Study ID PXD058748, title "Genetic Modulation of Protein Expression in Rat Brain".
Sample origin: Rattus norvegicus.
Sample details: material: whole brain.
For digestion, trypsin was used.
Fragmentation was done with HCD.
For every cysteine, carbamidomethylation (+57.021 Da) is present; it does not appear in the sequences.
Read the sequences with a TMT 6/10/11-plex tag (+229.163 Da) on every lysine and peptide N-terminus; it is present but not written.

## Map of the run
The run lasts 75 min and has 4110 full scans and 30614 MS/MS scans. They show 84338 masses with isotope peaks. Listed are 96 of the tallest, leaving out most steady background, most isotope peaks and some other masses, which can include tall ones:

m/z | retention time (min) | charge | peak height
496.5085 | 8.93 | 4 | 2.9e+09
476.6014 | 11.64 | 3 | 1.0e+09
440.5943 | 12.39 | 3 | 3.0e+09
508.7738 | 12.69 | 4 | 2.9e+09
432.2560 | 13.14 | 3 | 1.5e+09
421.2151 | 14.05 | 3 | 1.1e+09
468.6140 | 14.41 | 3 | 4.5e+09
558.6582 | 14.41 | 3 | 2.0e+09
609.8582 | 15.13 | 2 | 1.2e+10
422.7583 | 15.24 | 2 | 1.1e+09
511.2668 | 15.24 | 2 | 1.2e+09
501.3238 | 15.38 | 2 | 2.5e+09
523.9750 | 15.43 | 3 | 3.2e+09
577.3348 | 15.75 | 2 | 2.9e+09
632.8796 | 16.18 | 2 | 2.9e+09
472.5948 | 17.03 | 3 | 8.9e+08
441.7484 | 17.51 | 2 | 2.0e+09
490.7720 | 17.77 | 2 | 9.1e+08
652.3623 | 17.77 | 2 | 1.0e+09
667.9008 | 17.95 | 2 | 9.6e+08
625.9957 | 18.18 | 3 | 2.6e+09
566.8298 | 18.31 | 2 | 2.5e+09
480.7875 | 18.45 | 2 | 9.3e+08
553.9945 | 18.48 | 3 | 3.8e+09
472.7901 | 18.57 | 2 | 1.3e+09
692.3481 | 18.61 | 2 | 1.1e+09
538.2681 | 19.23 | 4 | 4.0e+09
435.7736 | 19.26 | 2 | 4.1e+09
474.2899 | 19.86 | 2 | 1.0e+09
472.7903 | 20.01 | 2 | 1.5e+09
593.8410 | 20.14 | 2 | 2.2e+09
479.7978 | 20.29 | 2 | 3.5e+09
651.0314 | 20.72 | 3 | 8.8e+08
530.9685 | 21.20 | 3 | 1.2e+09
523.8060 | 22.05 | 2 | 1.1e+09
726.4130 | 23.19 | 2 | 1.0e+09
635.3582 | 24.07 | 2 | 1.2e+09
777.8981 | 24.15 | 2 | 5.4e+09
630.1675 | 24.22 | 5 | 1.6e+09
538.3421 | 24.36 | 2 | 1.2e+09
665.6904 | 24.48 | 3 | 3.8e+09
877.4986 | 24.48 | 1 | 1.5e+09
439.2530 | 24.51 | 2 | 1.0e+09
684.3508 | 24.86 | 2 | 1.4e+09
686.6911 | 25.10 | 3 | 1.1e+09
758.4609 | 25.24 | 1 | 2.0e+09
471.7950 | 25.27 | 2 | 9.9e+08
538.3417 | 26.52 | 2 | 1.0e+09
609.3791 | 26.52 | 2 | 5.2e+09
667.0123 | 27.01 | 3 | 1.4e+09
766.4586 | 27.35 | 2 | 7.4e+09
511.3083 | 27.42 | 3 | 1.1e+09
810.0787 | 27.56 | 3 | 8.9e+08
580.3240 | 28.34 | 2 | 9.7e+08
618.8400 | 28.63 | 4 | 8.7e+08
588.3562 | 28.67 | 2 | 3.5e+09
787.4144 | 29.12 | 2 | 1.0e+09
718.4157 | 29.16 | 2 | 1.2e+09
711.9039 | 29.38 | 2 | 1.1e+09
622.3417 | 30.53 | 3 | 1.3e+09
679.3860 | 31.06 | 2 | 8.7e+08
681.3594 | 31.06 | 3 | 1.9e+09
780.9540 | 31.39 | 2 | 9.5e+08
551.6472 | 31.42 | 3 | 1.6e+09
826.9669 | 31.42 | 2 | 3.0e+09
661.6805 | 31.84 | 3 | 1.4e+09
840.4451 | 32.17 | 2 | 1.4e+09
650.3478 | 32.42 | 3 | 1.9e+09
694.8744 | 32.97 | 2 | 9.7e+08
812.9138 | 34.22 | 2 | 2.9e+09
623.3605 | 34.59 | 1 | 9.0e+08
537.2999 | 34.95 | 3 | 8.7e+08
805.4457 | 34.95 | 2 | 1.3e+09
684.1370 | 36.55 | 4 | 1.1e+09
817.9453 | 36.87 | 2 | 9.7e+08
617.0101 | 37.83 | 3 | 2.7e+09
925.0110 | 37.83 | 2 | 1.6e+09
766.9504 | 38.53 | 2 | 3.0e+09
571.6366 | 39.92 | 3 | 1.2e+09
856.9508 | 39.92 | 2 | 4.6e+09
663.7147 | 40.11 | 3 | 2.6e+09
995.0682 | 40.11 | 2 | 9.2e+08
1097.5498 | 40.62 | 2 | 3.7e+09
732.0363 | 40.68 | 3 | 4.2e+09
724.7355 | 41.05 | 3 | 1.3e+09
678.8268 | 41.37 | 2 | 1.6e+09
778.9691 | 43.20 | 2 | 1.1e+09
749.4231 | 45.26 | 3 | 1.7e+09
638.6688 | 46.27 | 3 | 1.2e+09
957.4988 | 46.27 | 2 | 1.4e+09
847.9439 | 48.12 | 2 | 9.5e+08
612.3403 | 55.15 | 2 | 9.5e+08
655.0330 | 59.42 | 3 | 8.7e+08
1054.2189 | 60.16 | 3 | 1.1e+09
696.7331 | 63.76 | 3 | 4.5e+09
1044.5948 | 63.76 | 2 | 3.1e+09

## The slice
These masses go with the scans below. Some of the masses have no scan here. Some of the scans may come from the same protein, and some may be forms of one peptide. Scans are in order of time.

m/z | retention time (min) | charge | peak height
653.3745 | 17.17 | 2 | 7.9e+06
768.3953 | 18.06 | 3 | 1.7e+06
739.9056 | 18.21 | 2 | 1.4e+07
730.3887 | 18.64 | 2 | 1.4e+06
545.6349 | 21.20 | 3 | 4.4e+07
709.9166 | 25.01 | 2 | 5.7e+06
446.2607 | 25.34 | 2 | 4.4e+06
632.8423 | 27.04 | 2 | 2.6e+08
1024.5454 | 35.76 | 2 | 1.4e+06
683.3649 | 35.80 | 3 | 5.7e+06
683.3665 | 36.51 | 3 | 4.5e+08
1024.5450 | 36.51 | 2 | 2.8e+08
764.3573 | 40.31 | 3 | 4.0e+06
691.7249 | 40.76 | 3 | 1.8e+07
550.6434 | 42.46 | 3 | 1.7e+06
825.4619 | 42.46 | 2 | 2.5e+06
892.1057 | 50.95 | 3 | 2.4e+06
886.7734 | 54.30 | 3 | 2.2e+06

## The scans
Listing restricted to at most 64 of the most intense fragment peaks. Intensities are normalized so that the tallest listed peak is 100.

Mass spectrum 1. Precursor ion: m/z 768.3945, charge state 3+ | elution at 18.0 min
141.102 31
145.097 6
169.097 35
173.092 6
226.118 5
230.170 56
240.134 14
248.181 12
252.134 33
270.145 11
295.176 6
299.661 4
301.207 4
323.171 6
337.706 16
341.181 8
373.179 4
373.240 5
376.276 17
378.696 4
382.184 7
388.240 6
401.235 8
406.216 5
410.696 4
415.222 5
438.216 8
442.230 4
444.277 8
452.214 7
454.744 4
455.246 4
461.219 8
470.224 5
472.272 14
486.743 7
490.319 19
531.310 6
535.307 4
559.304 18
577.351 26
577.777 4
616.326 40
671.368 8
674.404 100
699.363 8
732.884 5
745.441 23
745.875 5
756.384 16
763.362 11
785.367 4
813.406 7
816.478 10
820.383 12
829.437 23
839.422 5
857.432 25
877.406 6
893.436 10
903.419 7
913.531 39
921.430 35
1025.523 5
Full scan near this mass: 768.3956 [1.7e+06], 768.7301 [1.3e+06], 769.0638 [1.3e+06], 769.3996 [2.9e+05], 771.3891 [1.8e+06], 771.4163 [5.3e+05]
Matched peaks:
141.102	PA-CO internal
145.097	AT-CO internal
169.097	PA internal
173.092	AT internal
230.170	intact tag
240.134	PAA internal
252.134	TPA-H2O internal
270.145	TPA internal
337.706	y(4)++
341.181	PATA internal
373.240	a(2)+
376.276	y(1)+
401.235	b(2)+
444.277	a(3)+
455.246	b(3)-NH3+
470.224	PATAE internal
472.272	b(3)+
490.319	y(2)+
531.310	a(4)+
559.304	b(4)+
577.351	y(3)+
616.326	b(5)+
674.404	y(4)+
699.363	b(6)-CH4SO+
745.441	y(5)+
756.384	b(7)-CH4SO+
763.362	b(6)+
816.478	y(6)+
820.383	b(7)+
857.432	b(8)-CH4SO+
893.436	a(8)+
903.419	b(8)-H2O+
913.531	y(7)+
921.430	b(8)+
1025.523	b(10)-CH4SO+
Potential peptides:
1. GNASGM[Oxidation]GTPATAEPAAPSNK (almost certain)
From: Tyrosine-protein kinase (Q2PYT3)

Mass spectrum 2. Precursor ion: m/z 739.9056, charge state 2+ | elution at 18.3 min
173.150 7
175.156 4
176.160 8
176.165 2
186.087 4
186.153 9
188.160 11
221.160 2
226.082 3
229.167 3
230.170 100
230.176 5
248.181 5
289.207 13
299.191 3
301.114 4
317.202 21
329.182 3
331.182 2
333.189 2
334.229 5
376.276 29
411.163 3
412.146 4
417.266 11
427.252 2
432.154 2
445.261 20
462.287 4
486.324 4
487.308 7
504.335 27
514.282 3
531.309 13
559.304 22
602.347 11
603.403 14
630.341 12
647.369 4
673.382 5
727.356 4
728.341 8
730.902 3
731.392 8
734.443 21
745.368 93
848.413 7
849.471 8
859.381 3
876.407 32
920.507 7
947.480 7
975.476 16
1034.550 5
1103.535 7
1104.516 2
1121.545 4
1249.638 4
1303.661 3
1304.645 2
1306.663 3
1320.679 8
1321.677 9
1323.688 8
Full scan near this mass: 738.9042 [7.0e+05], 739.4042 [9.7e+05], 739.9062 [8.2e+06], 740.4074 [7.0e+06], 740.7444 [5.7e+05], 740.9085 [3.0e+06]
Matched peaks:
186.087	NA internal
230.170	intact tag
289.207	a(1)+
301.114	NAD internal
317.202	b(1)+
376.276	y(1)+
417.266	a(2)+
427.252	b(2)-H2O+
432.154	NADM internal
445.261	b(2)+
486.324	y(2)-H2O+
487.308	y(2)-NH3+
504.335	y(2)+
531.309	a(3)+
559.304	b(3)+
602.347	a(4)+
603.403	y(3)+
630.341	b(4)+
727.356	b(5)-H2O+
728.341	b(5)-NH3+
730.902	parent-H2O++
731.392	parent-NH3++
734.443	y(4)+
745.368	b(5)+
848.413	a(6)+
849.471	y(5)+
859.381	b(6)-NH3+
876.407	b(6)+
920.507	y(6)+
947.480	a(7)+
975.476	b(7)+
1034.550	y(7)+
1103.535	b(8)+
Potential peptides:
1. SQNADMVQK (almost certain)
From: Clathrin interactor 1 (Clint1, A0A0G2JW94)

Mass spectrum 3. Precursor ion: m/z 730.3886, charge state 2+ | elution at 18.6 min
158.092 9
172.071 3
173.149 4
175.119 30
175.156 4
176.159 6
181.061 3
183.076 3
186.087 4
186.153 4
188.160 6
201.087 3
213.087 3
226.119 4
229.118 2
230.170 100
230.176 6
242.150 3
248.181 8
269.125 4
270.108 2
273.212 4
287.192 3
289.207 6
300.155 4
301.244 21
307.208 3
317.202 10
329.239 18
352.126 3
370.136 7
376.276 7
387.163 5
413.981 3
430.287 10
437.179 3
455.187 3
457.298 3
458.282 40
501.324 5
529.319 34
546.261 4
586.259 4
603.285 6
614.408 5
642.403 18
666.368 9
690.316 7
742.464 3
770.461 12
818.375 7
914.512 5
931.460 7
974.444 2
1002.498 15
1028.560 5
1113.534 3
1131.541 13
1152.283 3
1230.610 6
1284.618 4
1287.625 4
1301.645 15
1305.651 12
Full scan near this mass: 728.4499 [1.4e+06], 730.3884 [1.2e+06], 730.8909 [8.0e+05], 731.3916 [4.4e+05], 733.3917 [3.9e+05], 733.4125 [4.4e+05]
Matched peaks:
158.092	y(1)-NH3+
172.071	GGG internal
175.119	y(1)+
183.076	EA-H2O internal
186.087	GQ internal
201.087	EA internal
230.170	intact tag
242.150	LQ internal
301.244	a(1)+
329.239	b(1)+
430.287	a(2)+
458.282	b(2)+
501.324	a(3)+
529.319	b(3)+
546.261	y(5)+
586.259	y(6)-NH3+
603.285	y(6)+
614.408	a(4)+
642.403	b(4)+
690.316	y(7)+
742.464	a(5)+
770.461	b(5)+
818.375	y(8)+
914.512	b(7)+
931.460	y(9)+
1002.498	y(10)+
1028.560	b(9)+
1113.534	y(11)-H2O+
1131.541	y(11)+
Potential peptides:
1. VEALQSGGGQER (almost certain)
From: Cysteine desulfurase (Nfs1, Q99P39)

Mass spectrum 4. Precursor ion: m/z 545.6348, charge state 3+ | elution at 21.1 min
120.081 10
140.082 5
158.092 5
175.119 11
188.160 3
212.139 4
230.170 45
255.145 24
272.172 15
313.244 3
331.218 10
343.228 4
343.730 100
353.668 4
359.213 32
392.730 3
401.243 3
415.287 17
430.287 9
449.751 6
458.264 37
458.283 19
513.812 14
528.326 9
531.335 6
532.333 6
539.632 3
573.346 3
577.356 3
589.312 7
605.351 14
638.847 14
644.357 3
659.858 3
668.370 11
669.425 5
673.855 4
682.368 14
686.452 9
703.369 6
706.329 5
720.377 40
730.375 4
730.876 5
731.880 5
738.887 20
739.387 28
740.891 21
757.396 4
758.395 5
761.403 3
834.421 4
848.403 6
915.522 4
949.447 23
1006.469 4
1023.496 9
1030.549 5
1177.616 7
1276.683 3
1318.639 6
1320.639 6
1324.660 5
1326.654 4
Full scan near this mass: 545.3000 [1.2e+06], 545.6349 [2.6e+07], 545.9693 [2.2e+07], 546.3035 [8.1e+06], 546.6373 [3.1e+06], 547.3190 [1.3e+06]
Matched peaks:
120.081	immonium F
158.092	y(1)-NH3+
175.119	y(1)+
230.170	intact tag
255.145	y(2)-NH3+
272.172	y(2)+
331.218	a(1)+
343.730	y(4)++
359.213	b(1)+
392.730	y(5)-NH3++
401.243	y(5)++
415.287	GK internal
430.287	a(2)+
449.751	y(6)-NH3++
458.264	y(6)++
458.283	b(2)+
539.632	parent-H2O+++
577.356	a(3)+
589.312	y(8)++
605.351	b(3)+
638.847	y(9)++
644.357	NDGK internal
669.425	y(4)-NH3+
673.855	b(8)-NH3++
682.368	b(8)++
686.452	y(4)+
720.377	b(4)+
834.421	b(5)+
915.522	y(6)+
949.447	b(6)+
1006.469	b(7)+
1030.549	y(7)+
1177.616	y(8)+
1276.683	y(9)+
Potential peptides:
1. EVFDNDGKPR (almost certain)
From: Protein phosphatase 3 catalytic subunit alpha (Ppp3ca, P63329)

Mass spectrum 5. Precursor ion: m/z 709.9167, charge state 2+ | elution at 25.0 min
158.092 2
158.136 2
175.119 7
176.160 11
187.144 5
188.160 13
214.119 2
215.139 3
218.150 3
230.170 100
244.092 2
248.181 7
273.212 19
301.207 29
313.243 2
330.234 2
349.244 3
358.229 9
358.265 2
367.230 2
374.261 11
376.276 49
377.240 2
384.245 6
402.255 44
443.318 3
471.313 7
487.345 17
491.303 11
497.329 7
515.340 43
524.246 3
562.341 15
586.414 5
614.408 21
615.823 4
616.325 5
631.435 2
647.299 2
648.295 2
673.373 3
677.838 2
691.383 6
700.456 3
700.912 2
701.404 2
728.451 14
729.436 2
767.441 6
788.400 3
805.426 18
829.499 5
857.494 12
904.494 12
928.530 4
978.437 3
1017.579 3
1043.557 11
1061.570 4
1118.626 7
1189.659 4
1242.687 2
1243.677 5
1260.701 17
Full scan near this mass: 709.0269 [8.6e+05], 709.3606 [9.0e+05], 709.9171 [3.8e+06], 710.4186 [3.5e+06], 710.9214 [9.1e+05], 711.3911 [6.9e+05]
Matched peaks:
187.144	TL-CO internal
214.119	VN internal
215.139	TL internal
230.170	intact tag
244.092	NE internal
273.212	a(1)+
301.207	b(1)+
358.265	y(1)-H2O+
374.261	a(2)+
376.276	y(1)+
384.245	b(2)-H2O+
402.255	b(2)+
487.345	a(3)+
491.303	y(2)+
497.329	b(3)-H2O+
515.340	b(3)+
562.341	y(3)+
586.414	a(4)+
614.408	b(4)+
673.373	y(4)-H2O+
691.383	y(4)+
700.456	a(5)+
700.912	parent-H2O++
701.404	parent-NH3++
728.451	b(5)+
788.400	y(5)-NH3+
805.426	y(5)+
829.499	a(6)+
857.494	b(6)+
904.494	y(6)+
928.530	b(7)+
1017.579	y(7)+
1043.557	b(8)+
1118.626	y(8)+
Potential peptides:
1. ATLVNEADK (almost certain)
From: Aminopeptidase N (Anpep, P15684)

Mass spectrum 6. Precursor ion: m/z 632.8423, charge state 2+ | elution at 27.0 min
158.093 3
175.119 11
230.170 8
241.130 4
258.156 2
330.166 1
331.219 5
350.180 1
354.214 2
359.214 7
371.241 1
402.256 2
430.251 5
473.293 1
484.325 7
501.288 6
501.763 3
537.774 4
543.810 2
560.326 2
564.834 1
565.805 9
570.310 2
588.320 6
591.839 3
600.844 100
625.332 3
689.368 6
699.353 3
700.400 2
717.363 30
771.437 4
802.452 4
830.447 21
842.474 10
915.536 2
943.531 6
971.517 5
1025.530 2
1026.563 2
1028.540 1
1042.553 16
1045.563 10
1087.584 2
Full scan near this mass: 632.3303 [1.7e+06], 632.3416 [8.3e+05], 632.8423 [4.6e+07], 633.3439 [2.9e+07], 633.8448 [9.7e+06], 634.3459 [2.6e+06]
Matched peaks:
158.093	y(1)-NH3+
175.119	y(1)+
230.170	intact tag
258.156	y(2)-CH4SO+
330.166	SEL internal
331.219	a(1)+
359.214	b(1)+
371.241	y(3)-CH4SO+
402.256	a(2)+
430.251	b(2)+
473.293	a(3)+
484.325	y(4)-CH4SO+
501.288	b(3)+
560.326	a(4)+
570.310	b(4)-H2O+
588.320	b(4)+
600.844	parent-CH4SO++
689.368	a(5)+
699.353	b(5)-H2O+
700.400	y(6)-CH4SO+
717.363	b(5)+
771.437	y(7)-CH4SO+
802.452	a(6)+
830.447	b(6)+
842.474	y(8)-CH4SO+
915.536	a(7)+
943.531	b(7)+
1026.563	b(8)-CH4SO+
Potential peptides:
1. EAASELLM[Oxidation]R (almost certain)
From: Spectrin beta chain (Sptbn1, A6JQC5)

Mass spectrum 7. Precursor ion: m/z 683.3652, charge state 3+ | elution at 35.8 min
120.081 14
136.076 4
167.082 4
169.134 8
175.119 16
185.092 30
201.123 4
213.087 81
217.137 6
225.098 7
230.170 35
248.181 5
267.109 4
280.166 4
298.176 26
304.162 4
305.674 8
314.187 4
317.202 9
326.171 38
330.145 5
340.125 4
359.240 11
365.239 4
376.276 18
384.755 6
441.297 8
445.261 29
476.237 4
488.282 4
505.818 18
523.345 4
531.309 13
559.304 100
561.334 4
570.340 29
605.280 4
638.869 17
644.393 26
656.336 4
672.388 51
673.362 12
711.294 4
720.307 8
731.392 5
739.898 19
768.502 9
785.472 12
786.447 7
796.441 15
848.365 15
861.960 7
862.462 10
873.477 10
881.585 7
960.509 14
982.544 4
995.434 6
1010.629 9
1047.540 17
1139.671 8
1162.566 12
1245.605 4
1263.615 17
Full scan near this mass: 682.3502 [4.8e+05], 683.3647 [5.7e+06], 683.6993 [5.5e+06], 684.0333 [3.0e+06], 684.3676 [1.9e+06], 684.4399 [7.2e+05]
Matched peaks:
175.119	y(1)+
230.170	intact tag
280.166	y(5)++
317.202	b(1)+
359.240	y(3)+
445.261	b(2)+
488.282	y(4)+
531.309	a(3)+
559.304	b(3)+
644.393	a(4)+
656.336	y(6)-NH3+
672.388	b(4)+
673.362	y(6)+
785.472	b(5)+
786.447	y(7)+
873.477	y(8)+
960.509	y(9)+
1047.540	y(10)+
1162.566	y(11)+
1245.605	b(10)-NH3+
1263.615	y(12)+
Potential peptides:
1. SQNIITDSSSLNAEAIR (almost certain)
From: Spectrin beta chain (Sptbn1, A6JQC5)

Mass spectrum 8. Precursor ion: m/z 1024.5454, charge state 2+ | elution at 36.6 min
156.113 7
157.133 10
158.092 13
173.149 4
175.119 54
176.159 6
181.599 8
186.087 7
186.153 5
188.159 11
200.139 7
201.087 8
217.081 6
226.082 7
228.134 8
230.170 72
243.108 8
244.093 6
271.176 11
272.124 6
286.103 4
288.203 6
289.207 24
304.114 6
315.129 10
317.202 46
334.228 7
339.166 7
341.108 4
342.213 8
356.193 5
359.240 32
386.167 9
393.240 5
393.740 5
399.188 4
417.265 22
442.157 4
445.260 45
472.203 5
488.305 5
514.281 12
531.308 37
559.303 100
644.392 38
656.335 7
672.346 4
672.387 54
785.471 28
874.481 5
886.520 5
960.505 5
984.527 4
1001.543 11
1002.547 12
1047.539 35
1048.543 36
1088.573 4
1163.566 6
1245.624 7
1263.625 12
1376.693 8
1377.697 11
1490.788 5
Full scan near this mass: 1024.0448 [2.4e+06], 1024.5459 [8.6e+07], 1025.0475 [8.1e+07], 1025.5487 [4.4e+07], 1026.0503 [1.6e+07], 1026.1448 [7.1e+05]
Same neutral mass as scan 7, in a different charge state. The peaks in common include that scan's b(3)+, b(4)+, b(5)+, y(1)+, y(3)+, y(9)+, y(10)+ and y(12)+.
Matched peaks:
158.092	y(1)-NH3+
175.119	y(1)+
186.087	NA internal
200.139	NI-CO internal
201.087	AE internal
217.081	TD internal
228.134	NI internal
230.170	intact tag
243.108	QN internal
271.176	y(2)-NH3+
272.124	AEA internal
286.103	TDS-H2O internal
288.203	y(2)+
289.207	a(1)+
304.114	TDS internal
315.129	NAE internal
317.202	b(1)+
342.213	y(3)-NH3+
356.193	QNI internal
359.240	y(3)+
386.167	NAEA internal
417.265	a(2)+
445.260	b(2)+
531.308	a(3)+
559.303	b(3)+
644.392	a(4)+
656.335	y(6)-NH3+
672.387	b(4)+
785.471	b(5)+
886.520	b(6)+
960.505	y(9)+
984.527	b(7)-NH3+
1001.543	b(7)+
1002.547	b(7)+ isotope
1047.539	y(10)+
1048.543	y(10)+ isotope
1088.573	b(8)+
1245.624	b(10)-NH3+
1263.625	y(12)+
1376.693	y(13)+
1377.697	y(13)+ isotope
Potential peptides:
1. SQNIITDSSSLNAEAIR (almost certain)
From: Spectrin beta chain (Sptbn1, A6JQC5)

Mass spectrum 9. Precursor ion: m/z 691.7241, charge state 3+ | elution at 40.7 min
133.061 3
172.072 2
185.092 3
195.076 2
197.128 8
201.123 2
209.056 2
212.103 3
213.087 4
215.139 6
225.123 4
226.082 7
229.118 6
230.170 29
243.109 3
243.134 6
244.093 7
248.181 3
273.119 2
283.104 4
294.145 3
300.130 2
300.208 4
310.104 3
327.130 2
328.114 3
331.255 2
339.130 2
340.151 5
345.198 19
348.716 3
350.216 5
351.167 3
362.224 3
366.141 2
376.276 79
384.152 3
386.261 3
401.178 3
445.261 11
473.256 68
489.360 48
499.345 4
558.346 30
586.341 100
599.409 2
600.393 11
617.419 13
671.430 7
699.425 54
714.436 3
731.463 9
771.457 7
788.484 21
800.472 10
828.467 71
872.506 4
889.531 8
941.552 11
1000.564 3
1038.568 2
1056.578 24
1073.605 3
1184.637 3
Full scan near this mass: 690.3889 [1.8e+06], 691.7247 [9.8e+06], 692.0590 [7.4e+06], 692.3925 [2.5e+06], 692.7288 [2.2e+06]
Matched peaks:
172.072	GN internal
201.123	LD-CO internal
215.139	IE-CO internal
225.123	IE-H2O internal
229.118	LD internal
230.170	intact tag
243.109	NQ internal
243.134	IE internal
244.093	DQ internal
273.119	TGN internal
300.130	GNQ internal
345.198	b(1)+
376.276	y(1)+
401.178	QTGN internal
473.256	b(2)+
489.360	y(2)+
558.346	a(3)+
586.341	b(3)+
599.409	y(3)-H2O+
600.393	y(3)-NH3+
617.419	y(3)+
671.430	a(4)+
699.425	b(4)+
714.436	y(4)-NH3+
731.463	y(4)+
771.457	y(5)-NH3+
788.484	y(5)+
800.472	a(5)+
828.467	b(5)+
872.506	y(6)-NH3+
889.531	y(6)+
941.552	b(6)+
1000.564	y(7)-NH3+
1038.568	b(7)-H2O+
1056.578	b(7)+
1184.637	b(8)+
Potential peptides:
1. DQIIELDQTGNQLK (almost certain)
From: Microtubule-actin cross-linking factor 1 (Macf1, D3ZHV2)

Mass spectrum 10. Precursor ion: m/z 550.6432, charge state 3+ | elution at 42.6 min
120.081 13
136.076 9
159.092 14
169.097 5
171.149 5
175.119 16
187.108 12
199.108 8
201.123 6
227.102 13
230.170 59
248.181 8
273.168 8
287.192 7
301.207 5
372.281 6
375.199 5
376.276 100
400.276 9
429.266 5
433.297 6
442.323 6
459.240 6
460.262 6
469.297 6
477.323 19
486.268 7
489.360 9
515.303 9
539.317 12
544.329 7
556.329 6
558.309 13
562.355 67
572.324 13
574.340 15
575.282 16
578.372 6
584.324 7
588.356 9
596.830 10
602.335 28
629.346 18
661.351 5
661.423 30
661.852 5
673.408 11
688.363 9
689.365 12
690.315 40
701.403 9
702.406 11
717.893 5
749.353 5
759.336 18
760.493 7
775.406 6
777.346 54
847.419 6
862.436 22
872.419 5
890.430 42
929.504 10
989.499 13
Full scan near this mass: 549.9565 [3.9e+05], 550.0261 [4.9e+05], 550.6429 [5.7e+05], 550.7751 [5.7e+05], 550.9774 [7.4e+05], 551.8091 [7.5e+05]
Matched peaks:
159.092	immonium W
201.123	SL internal
230.170	intact tag
273.168	y(2)-NH3++
376.276	y(1)+
460.262	b(2)+
562.355	y(2)+
575.282	b(3)+
661.423	y(3)+
690.315	b(4)+
749.353	a(5)+
759.336	b(5)-H2O+
760.493	y(4)+
777.346	b(5)+
862.436	a(6)+
872.419	b(6)-H2O+
890.430	b(6)+
989.499	b(7)+
Potential peptides:
1. TEDDSLVVWK (almost certain)
From: Serine/threonine-protein kinase Nek9 (Nek9, A0A8I6AQL7)

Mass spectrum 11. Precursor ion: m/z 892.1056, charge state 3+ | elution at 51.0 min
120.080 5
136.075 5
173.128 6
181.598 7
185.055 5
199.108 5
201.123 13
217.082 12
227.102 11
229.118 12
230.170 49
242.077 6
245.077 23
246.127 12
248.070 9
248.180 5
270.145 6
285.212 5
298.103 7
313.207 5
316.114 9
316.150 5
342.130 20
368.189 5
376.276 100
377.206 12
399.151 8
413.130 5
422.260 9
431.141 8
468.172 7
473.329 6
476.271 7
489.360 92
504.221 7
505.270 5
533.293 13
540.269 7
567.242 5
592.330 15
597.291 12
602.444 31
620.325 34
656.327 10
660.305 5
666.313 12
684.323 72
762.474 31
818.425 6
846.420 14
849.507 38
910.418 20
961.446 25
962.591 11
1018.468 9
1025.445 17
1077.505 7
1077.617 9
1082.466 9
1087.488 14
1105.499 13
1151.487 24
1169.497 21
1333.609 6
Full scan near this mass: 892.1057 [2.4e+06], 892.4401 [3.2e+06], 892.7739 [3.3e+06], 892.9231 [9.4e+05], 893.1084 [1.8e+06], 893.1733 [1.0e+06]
Matched peaks:
136.075	immonium Y
173.128	SI-CO internal
199.108	PE-CO internal
201.123	SI internal
217.082	ED-CO internal
227.102	PE internal
229.118	ID internal
230.170	intact tag
245.077	ED internal
248.070	SC internal
298.103	DEA-H2O internal
316.114	DEA internal
316.150	SID internal
342.130	PED internal
376.276	y(1)+
377.206	b(1)+
399.151	PEDG internal
431.141	DEAD internal
476.271	b(2)-CH4SO+
489.360	y(2)+
533.293	b(3)-CH4SO+
540.269	b(2)+
597.291	b(3)+
602.444	y(3)+
620.325	b(4)-CH4SO+
656.327	a(4)+
666.313	b(4)-H2O+
684.323	b(4)+
762.474	y(4)+
846.420	b(6)-CH4SO+
849.507	y(5)+
910.418	b(6)+
961.446	b(7)-CH4SO+
962.591	y(6)+
1018.468	b(8)-CH4SO+
1025.445	b(7)+
1077.617	y(7)+
1082.466	b(8)+
1105.499	b(9)-CH4SO+
1151.487	b(9)-H2O+
1169.497	b(9)+
1333.609	b(11)-CH4SO+
Potential peptides:
1. M[Oxidation]YGSPEDGSIDEADLSCILK (almost certain)
From: Lysophosphatidylcholine acyltransferase 1 (Lpcat1, Q1HAQ0)

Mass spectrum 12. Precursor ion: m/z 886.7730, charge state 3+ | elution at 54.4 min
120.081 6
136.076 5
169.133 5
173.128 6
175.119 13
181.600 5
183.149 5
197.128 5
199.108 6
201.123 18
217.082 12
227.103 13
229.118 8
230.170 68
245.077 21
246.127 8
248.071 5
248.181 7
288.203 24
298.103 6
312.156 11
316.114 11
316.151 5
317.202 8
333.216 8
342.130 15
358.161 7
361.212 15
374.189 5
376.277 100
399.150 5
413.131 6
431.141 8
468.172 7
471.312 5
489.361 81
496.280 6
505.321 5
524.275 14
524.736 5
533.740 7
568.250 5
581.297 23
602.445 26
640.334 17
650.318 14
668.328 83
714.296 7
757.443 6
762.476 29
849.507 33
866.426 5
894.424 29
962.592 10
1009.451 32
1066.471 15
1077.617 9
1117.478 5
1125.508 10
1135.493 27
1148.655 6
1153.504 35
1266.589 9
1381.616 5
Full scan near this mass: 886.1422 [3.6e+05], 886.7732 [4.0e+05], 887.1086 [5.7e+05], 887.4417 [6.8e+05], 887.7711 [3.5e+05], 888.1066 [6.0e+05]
Compared with scan 11, this peptide measures about 16.00 Da lighter. Shared peaks include that scan's y(1)+, y(2)+, y(3)+, y(4)+, y(5)+, y(6)+ and y(7)+. Shifted by that mass: that scan's b(1)+ to 361.212, b(2)+ to 524.275, b(3)+ to 581.297, b(4)+ to 668.328, b(6)+ to 894.424.
Matched peaks:
136.076	immonium Y
173.128	SI-CO internal
199.108	PE-CO internal
201.123	SI internal
217.082	ED-CO internal
227.103	PE internal
229.118	ID internal
230.170	intact tag
245.077	ED internal
248.071	SC internal
298.103	DEA-H2O internal
316.114	DEA internal
316.151	SID internal
333.216	a(1)+
342.130	PED internal
358.161	IDE internal
361.212	b(1)+
376.277	y(1)+
399.150	PEDG internal
431.141	DEAD internal
489.361	y(2)+
496.280	a(2)+
524.275	b(2)+
581.297	b(3)+
602.445	y(3)+
640.334	a(4)+
650.318	b(4)-H2O+
668.328	b(4)+
762.476	y(4)+
849.507	y(5)+
866.426	a(6)+
894.424	b(6)+
962.592	y(6)+
1009.451	b(7)+
1066.471	b(8)+
1077.617	y(7)+
1125.508	a(9)+
1135.493	b(9)-H2O+
1148.655	y(8)+
1153.504	b(9)+
1266.589	b(10)+
1381.616	b(11)+
Potential peptides:
1. MYGSPEDGSIDEADLSCILK (almost certain)
From: Lysophosphatidylcholine acyltransferase 1 (Lpcat1, Q1HAQ0)

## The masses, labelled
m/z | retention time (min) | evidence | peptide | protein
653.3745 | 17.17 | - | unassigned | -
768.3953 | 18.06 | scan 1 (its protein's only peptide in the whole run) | GNASGM[Oxidation]GTPATAEPAAPSNK | Tyrosine-protein kinase (Q2PYT3) (rests on one peptide)
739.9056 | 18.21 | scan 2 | SQNADMVQK | Clint1
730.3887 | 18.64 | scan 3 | VEALQSGGGQER | Nfs1
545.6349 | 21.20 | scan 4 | EVFDNDGKPR | Ppp3ca
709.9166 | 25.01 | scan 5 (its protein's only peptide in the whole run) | ATLVNEADK | Anpep (rests on one peptide)
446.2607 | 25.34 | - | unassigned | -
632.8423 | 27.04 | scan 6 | EAASELLM[Oxidation]R | Sptbn1
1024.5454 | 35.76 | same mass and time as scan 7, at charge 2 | SQNIITDSSSLNAEAIR | Sptbn1
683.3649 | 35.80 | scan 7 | SQNIITDSSSLNAEAIR | Sptbn1
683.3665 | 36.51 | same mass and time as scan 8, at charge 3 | SQNIITDSSSLNAEAIR | Sptbn1
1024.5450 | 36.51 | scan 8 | SQNIITDSSSLNAEAIR | Sptbn1
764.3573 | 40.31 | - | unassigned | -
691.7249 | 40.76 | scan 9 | DQIIELDQTGNQLK | Macf1
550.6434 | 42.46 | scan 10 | TEDDSLVVWK | Nek9
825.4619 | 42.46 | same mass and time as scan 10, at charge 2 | TEDDSLVVWK | Nek9
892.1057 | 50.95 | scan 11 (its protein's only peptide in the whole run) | M[Oxidation]YGSPEDGSIDEADLSCILK | Lpcat1 (rests on one peptide)
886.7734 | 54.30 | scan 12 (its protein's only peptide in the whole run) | MYGSPEDGSIDEADLSCILK | Lpcat1 (rests on one peptide)

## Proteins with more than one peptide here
- Scans 6, 7 and 8: 2 peptides of Spectrin beta chain (Sptbn1, A6JQC5). These scans cover residues 1262-1270 and 1548-1564 of its 2363 residues.